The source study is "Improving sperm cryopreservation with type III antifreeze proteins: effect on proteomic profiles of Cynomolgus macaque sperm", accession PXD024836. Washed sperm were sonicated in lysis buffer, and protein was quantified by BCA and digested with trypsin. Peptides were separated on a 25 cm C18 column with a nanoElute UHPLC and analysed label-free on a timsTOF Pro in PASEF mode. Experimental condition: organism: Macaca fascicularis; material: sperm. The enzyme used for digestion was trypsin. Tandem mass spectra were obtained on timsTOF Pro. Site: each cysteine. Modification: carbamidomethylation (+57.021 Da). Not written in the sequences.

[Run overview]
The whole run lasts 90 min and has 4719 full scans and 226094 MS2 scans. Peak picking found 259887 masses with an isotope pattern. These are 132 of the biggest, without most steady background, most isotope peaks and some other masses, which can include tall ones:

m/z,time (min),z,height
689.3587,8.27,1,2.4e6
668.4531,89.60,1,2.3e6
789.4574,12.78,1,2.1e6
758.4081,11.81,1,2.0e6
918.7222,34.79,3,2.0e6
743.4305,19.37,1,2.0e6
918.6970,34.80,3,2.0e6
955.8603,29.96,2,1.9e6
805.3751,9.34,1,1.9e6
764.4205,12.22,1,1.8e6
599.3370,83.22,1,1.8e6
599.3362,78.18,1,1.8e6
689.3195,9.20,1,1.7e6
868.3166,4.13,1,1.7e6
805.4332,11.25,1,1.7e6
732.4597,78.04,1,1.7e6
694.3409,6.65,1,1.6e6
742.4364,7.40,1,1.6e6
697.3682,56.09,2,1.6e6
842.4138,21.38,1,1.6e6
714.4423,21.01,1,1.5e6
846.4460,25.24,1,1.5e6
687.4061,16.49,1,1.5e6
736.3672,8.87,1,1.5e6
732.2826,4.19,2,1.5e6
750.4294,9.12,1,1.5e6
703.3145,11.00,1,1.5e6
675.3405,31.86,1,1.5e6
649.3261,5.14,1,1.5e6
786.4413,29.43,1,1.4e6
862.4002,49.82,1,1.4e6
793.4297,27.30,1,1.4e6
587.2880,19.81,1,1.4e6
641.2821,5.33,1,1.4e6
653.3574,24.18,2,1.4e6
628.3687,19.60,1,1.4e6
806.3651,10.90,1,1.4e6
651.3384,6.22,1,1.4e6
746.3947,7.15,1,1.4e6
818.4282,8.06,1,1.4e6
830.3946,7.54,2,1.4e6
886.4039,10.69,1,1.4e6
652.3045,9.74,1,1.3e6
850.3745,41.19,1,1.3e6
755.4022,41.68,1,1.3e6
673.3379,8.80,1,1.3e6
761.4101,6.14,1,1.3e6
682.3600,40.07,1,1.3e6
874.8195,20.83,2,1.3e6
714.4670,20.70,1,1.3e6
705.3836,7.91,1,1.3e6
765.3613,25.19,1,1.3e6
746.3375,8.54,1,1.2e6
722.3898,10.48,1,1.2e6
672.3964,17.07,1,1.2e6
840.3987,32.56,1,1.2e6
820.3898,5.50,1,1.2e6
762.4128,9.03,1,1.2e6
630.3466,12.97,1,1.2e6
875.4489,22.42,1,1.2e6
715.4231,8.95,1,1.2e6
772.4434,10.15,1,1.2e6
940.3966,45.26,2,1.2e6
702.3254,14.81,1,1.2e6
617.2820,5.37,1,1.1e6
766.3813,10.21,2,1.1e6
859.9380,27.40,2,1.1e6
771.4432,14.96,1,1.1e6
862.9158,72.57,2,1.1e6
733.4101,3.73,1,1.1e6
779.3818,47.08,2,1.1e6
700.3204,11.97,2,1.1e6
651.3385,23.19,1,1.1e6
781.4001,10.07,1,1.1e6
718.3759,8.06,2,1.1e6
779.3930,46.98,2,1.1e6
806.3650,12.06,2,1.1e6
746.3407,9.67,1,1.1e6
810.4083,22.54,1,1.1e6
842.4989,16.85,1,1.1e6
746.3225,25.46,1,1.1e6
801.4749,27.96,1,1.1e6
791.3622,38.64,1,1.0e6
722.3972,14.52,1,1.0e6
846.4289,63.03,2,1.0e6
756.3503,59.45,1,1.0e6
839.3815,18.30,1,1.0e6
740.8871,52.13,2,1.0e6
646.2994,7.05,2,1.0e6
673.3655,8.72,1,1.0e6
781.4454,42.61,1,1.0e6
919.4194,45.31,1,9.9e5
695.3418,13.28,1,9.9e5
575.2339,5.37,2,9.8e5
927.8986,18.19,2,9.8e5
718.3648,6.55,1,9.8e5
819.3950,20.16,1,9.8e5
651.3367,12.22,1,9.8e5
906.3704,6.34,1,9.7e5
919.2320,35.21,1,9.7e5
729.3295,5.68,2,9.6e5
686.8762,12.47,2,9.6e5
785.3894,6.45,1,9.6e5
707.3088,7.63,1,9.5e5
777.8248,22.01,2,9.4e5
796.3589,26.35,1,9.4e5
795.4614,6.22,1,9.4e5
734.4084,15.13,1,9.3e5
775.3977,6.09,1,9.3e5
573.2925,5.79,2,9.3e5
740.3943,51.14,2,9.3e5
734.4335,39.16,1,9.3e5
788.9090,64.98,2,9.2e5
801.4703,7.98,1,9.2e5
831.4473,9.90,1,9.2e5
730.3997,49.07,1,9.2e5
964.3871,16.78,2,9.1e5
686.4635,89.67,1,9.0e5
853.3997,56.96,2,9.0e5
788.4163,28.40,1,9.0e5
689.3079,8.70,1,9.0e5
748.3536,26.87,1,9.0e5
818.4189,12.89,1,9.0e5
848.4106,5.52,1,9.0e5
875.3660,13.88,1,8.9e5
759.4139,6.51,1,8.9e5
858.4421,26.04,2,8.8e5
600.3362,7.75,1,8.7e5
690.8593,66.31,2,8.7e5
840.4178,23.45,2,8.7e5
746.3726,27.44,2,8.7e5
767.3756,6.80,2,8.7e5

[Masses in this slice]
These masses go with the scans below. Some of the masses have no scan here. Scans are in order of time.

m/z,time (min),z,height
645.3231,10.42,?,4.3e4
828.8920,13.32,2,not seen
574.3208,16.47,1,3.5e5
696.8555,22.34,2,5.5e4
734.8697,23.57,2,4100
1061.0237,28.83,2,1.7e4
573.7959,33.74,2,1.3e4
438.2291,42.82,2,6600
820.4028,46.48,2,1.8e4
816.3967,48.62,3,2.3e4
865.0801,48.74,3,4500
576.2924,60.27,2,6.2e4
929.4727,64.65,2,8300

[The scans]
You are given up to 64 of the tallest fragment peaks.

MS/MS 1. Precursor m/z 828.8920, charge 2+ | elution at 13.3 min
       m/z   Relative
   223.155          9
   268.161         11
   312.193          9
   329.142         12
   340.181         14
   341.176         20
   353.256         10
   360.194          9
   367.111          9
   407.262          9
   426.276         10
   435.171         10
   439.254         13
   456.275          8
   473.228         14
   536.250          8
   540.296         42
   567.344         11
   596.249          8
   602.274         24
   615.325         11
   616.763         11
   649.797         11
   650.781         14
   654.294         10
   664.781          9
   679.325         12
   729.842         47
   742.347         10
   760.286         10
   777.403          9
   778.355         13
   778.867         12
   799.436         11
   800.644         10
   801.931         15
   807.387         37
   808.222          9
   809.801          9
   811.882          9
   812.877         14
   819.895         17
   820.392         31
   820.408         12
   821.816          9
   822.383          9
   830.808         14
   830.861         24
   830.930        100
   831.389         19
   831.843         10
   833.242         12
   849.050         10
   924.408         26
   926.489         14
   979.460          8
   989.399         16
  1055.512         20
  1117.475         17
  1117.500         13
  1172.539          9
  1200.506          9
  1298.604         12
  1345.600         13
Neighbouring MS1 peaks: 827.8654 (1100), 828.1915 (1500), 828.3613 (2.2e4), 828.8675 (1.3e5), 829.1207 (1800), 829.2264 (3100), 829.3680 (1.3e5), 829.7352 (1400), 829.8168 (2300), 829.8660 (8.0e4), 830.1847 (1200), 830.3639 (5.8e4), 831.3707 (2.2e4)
Interpretation: TPLLDKEEEENPDK
Estimated probability: 0.99
Ions assigned: 473.228 y4, 602.274 y5, 989.399 y8, 1117.500 y9, 616.763 y10^2, 1345.600 y11, 729.842 y12^2, 312.193 b3, 540.296 b5, 926.489 b8, 1055.512 b9, 1298.604 b11, 649.797 b11^2, 341.176 y3-18, 664.781 y11-17^2, 407.262 b4-18, 819.895 prec-18^2, 820.392 prec-17^2, 439.254 int PLLD, 567.344 int PLLDK

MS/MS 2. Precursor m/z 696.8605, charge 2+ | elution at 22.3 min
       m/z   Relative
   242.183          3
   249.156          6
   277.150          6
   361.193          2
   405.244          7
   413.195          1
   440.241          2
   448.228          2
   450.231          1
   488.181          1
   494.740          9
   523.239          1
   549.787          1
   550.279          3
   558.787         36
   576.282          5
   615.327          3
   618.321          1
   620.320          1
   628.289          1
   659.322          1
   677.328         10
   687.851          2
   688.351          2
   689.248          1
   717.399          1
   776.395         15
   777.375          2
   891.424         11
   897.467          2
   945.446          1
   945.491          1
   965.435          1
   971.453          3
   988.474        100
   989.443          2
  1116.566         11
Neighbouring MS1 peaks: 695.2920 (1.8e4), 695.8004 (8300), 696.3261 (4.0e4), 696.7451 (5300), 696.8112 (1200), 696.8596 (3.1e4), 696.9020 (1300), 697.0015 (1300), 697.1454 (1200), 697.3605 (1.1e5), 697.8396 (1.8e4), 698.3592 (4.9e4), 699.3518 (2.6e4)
Interpretation: YLKPDVTQSWR
Estimated probability: 0.99
Ions assigned: 361.193 y2, 448.228 y3, 576.282 y4, 677.328 y5, 776.395 y6, 891.424 y7, 988.474 y8, 494.740 y8^2, 1116.566 y9, 558.787 y9^2, 615.327 y10^2, 277.150 b2, 405.244 b3, 945.491 b8, 659.322 y5-18, 971.453 y8-17, 549.787 y9-18^2, 249.156 a2, 687.851 prec-18^2, 688.351 prec-17^2, 242.183 int LK, 413.195 int PDVT, 628.289 int PDVTQS

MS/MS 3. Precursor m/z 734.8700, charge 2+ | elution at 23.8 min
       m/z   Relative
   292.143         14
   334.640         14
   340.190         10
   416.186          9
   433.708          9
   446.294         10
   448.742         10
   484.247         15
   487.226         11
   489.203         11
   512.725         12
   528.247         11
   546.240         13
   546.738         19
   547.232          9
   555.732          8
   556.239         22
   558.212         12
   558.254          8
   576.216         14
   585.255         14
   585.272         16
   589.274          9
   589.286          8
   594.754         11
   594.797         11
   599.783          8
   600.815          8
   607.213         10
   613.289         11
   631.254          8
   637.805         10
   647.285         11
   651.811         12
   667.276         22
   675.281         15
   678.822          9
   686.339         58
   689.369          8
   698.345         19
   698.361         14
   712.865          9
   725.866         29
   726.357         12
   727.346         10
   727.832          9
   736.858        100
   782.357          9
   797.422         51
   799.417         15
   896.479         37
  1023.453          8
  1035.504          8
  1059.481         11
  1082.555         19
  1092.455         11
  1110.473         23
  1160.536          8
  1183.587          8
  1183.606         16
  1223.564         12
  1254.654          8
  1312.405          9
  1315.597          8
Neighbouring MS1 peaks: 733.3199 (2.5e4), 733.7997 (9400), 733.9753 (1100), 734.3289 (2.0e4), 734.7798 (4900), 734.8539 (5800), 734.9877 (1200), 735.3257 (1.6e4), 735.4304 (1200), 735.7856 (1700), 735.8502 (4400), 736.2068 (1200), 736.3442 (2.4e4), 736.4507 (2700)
Interpretation: PPGHYDINESLVK
Estimated probability: 0.99
Ions assigned: 446.294 y4, 689.369 y6, 637.805 y11^2, 686.339 y12^2, 667.276 b6, 1023.453 b9, 1110.473 b10, 555.732 b10^2, 1223.564 b11, 1092.455 b10-18, 546.738 b10-18^2, 547.232 b10-17^2, 725.866 prec-18^2, 726.357 prec-17^2

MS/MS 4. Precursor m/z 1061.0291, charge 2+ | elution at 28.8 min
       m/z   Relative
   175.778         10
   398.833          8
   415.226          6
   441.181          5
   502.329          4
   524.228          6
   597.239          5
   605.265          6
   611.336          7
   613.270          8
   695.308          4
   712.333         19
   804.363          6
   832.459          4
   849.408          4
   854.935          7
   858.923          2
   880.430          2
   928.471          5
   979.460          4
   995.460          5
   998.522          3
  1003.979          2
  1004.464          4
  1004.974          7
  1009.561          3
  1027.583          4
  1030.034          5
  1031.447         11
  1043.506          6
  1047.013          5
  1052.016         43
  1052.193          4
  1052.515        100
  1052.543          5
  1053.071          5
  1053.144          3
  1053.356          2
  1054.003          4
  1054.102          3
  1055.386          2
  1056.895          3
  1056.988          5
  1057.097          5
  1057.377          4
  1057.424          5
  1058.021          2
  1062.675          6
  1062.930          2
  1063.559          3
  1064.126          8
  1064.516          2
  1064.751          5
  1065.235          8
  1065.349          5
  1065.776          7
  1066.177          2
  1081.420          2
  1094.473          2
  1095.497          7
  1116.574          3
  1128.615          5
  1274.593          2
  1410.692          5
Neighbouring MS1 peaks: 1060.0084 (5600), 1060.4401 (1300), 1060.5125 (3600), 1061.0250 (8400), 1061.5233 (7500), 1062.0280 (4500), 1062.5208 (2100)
Interpretation: QHFEAVHSGTPVTNNLLEK
Estimated probability: 0.55
Ions assigned: 502.329 y4, 1027.583 y9, 1128.615 y10, 854.935 y16^2, 928.471 y17^2, 613.270 b5, 712.333 b6, 849.408 b7, 1094.473 b10, 1009.561 y9-18, 524.228 b4-18, 695.308 b6-17, 979.460 b18-17^2, 1052.016 prec-18^2, 1052.515 prec-17^2

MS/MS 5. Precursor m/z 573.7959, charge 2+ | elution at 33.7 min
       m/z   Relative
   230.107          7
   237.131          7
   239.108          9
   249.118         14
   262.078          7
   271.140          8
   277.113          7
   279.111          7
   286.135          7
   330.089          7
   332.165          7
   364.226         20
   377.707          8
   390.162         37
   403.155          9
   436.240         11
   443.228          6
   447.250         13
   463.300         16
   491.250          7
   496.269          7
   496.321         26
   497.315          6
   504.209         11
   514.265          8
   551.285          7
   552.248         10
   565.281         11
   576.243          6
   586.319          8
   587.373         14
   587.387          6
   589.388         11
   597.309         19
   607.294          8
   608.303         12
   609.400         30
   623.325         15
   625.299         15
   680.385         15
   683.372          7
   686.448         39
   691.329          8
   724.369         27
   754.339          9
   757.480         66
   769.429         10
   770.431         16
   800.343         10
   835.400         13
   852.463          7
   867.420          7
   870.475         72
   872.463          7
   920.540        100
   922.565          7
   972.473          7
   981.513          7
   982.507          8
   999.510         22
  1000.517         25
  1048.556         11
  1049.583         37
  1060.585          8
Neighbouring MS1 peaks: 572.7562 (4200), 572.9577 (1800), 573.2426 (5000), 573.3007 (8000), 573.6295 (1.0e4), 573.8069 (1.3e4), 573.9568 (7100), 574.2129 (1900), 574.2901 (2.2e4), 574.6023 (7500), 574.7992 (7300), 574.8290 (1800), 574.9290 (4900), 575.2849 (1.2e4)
Interpretation: FETCLLHVK
Estimated probability: 0.99
Ions assigned: 496.321 y4, 609.400 y5, 769.429 y6, 870.475 y7, 999.510 y8, 277.113 b2, 852.463 y7-18, 981.513 y8-18, 491.250 y8-18^2, 249.118 a2, 565.281 prec-17^2, 463.300 int LLHV, 504.209 int ETCL, 982.507 y8-18 13C, 1000.517 y8 13C

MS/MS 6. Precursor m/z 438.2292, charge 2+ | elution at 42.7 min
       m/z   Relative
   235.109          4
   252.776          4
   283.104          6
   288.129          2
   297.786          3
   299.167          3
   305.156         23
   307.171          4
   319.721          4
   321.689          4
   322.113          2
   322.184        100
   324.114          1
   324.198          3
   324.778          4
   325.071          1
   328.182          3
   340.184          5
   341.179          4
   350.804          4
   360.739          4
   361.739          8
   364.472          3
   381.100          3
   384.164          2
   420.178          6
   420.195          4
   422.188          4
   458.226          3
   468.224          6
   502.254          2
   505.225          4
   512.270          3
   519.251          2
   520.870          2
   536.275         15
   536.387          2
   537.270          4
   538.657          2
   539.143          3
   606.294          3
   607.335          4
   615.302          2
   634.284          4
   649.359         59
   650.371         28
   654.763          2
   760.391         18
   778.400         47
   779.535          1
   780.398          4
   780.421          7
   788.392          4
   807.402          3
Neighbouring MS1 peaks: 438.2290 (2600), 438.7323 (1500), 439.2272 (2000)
Interpretation: PELVDFR
Estimated probability: 0.98
Ions assigned: 322.184 y2, 536.275 y4, 649.359 y5, 778.400 y6, 340.184 b3, 305.156 y2-17, 420.178 y3-17, 519.251 y4-17, 760.391 y6-18, 328.182 int LVD

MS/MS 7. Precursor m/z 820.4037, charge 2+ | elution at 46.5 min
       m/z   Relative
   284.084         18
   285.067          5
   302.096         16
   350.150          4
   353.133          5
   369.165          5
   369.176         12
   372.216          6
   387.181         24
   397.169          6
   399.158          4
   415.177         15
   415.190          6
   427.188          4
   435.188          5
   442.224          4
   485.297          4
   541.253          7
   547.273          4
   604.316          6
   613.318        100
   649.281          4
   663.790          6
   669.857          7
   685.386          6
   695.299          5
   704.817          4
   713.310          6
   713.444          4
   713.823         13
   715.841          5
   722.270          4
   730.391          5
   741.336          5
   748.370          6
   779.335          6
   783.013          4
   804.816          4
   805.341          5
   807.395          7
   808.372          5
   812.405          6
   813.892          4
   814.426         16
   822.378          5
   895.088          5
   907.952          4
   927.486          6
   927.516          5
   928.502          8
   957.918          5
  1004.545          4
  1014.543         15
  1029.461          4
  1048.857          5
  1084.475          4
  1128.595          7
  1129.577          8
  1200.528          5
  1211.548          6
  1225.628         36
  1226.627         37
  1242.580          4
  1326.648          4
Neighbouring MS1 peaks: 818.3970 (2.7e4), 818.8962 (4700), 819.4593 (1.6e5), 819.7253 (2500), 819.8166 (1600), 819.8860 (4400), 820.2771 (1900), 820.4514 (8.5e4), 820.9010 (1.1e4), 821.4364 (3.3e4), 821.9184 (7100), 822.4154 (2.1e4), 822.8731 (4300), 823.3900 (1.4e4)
Interpretation: EGDIPNSLEEAIQPK
Estimated probability: 0.99
Ions assigned: 685.386 y6, 814.426 y7, 927.516 y8, 1014.543 y9, 1128.595 y10, 1225.628 y11, 613.318 y11^2, 669.857 y12^2, 302.096 b3, 415.177 b4, 713.310 b7, 1084.475 b10, 604.316 y11-18^2, 284.084 b3-18, 397.169 b4-18, 695.299 b7-18, 808.372 b8-18, 442.224 int EAIQ, 1226.627 y11 13C

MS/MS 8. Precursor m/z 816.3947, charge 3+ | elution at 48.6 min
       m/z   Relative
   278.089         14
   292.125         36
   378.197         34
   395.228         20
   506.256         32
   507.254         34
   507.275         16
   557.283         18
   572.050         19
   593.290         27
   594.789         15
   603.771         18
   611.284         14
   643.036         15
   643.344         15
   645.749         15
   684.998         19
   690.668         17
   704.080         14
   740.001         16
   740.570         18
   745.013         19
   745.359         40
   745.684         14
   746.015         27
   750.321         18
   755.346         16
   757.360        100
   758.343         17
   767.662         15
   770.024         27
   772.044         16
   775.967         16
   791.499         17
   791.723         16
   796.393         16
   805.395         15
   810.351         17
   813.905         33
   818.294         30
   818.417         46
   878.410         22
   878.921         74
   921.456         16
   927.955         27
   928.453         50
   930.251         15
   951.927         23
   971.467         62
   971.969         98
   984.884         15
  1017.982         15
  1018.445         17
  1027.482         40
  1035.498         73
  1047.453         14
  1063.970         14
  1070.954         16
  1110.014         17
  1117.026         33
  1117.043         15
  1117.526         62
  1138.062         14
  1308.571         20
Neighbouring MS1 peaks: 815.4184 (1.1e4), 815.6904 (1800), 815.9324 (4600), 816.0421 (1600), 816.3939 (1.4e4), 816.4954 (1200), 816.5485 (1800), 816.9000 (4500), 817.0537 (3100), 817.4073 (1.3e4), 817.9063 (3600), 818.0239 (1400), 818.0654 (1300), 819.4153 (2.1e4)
Interpretation: TIYQSVELPETHQMLLQTCR
Estimated probability: 0.85
Ions assigned: 921.456 y7, 757.360 y12^2, 813.905 y13^2, 878.410 y14^2, 927.955 y15^2, 971.467 y16^2, 1035.498 y17^2, 690.668 y17^3, 1117.043 y18^2, 378.197 b3, 506.256 b4, 593.290 b5, 805.395 y13-17^2, 755.346 b13-17^2, 928.453 y15^2 13C, 971.969 y16^2 13C

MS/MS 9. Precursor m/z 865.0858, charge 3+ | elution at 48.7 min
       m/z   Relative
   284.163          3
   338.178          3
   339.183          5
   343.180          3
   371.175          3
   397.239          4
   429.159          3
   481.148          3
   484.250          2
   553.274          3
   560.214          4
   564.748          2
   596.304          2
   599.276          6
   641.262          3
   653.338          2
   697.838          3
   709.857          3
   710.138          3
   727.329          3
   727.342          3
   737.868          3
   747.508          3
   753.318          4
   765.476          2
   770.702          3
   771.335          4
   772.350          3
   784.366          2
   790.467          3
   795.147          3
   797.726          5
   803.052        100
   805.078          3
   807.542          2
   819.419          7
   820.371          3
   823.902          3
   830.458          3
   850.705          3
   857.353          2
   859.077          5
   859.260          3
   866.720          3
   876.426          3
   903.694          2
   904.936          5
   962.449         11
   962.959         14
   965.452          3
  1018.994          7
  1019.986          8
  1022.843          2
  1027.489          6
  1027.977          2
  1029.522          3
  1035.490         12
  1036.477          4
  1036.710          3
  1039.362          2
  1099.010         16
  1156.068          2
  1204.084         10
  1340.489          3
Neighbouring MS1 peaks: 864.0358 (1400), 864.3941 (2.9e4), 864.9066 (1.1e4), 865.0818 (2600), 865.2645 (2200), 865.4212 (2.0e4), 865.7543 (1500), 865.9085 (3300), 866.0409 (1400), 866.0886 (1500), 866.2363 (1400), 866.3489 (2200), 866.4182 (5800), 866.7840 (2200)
Interpretation: SVPLCIDGNPVLLSHHNVMGDYR
Estimated probability: 0.99
Ions assigned: 338.178 y2, 641.262 y5, 564.748 y9^2, 819.419 y14^2, 876.426 y15^2, 904.936 y16^2, 962.449 y17^2, 1018.994 y18^2, 1099.010 y19^2, 770.702 y20^3, 1204.084 y21^2, 803.052 y21^3, 284.163 b3, 397.239 b4, 1035.490 b10-18, 1036.477 b10-17, 859.077 prec-18^3, 484.250 int PLCI, 599.276 int PLCID, 962.959 y17^2 13C

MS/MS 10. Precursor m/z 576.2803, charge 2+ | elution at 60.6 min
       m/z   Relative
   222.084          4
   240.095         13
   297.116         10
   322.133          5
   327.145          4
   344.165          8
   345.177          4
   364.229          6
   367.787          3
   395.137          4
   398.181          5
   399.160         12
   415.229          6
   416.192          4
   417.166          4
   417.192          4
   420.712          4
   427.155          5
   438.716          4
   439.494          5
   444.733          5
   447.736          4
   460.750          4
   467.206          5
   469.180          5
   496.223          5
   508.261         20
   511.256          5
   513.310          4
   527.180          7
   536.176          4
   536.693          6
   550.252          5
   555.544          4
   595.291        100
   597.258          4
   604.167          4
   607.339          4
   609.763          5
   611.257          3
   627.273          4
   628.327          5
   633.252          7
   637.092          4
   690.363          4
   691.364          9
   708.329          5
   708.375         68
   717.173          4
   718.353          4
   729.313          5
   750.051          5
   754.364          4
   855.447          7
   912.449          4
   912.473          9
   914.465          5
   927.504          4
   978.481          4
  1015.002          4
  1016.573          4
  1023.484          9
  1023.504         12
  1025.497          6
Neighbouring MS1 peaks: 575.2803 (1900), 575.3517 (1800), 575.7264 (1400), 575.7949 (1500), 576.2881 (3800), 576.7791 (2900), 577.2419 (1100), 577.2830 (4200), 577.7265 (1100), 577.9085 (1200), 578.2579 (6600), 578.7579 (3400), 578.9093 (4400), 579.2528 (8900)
Interpretation: (-18.01)-EQGFLSFWR
Estimated probability: 0.70
Ions assigned: 508.261 y3, 595.291 y4, 708.375 y5, 855.447 y6, 912.473 y7, 240.095 b2, 297.116 b3, 344.165 y2-17, 690.363 y5-18, 1023.504 y8-17, 222.084 b2-18, 427.155 b4-17, 627.273 b6-17

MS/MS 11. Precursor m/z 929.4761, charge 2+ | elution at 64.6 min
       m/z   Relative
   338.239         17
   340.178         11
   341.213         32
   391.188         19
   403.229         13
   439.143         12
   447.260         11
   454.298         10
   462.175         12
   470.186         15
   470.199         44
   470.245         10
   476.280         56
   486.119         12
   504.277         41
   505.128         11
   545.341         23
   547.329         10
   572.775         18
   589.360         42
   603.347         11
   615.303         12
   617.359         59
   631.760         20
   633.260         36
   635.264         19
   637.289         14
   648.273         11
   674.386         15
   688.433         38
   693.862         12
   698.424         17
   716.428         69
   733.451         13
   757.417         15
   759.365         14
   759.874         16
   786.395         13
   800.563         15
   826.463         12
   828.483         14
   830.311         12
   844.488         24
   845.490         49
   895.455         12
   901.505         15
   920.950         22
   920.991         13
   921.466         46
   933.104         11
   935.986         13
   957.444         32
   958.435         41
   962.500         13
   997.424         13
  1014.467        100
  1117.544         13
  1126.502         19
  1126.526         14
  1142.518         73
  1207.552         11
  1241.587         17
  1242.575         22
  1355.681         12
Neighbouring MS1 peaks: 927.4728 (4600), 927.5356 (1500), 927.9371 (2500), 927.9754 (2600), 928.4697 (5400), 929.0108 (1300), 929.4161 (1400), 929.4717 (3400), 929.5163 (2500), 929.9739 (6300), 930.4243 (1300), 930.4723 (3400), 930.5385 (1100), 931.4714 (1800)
Interpretation: GLGLYLVQGPNLYCYK
Estimated probability: 0.99
Ions assigned: 470.199 y3, 633.260 y4, 957.444 y7, 1014.467 y8, 1142.518 y9, 1241.587 y10, 759.365 y12^2, 341.213 b4, 504.277 b5, 617.359 b6, 716.428 b7, 844.488 b8, 901.505 b9, 997.424 y8-17, 698.424 b7-18, 826.463 b8-18, 476.280 a5, 688.433 a7, 920.950 prec-17^2, 648.273 int PNLYC

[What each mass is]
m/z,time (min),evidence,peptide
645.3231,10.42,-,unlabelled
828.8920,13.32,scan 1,TPLLDKEEEENPDK
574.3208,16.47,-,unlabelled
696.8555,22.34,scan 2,YLKPDVTQSWR
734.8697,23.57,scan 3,PPGHYDINESLVK
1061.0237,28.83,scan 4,QHFEAVHSGTPVTNNLLEK (uncertain)
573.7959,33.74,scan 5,FETCLLHVK
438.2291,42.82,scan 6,PELVDFR
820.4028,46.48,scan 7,EGDIPNSLEEAIQPK
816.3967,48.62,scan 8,TIYQSVELPETHQMLLQTCR
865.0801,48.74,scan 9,SVPLCIDGNPVLLSHHNVMGDYR
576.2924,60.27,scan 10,(-18.01)-EQGFLSFWR (uncertain)
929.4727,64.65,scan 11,GLGLYLVQGPNLYCYK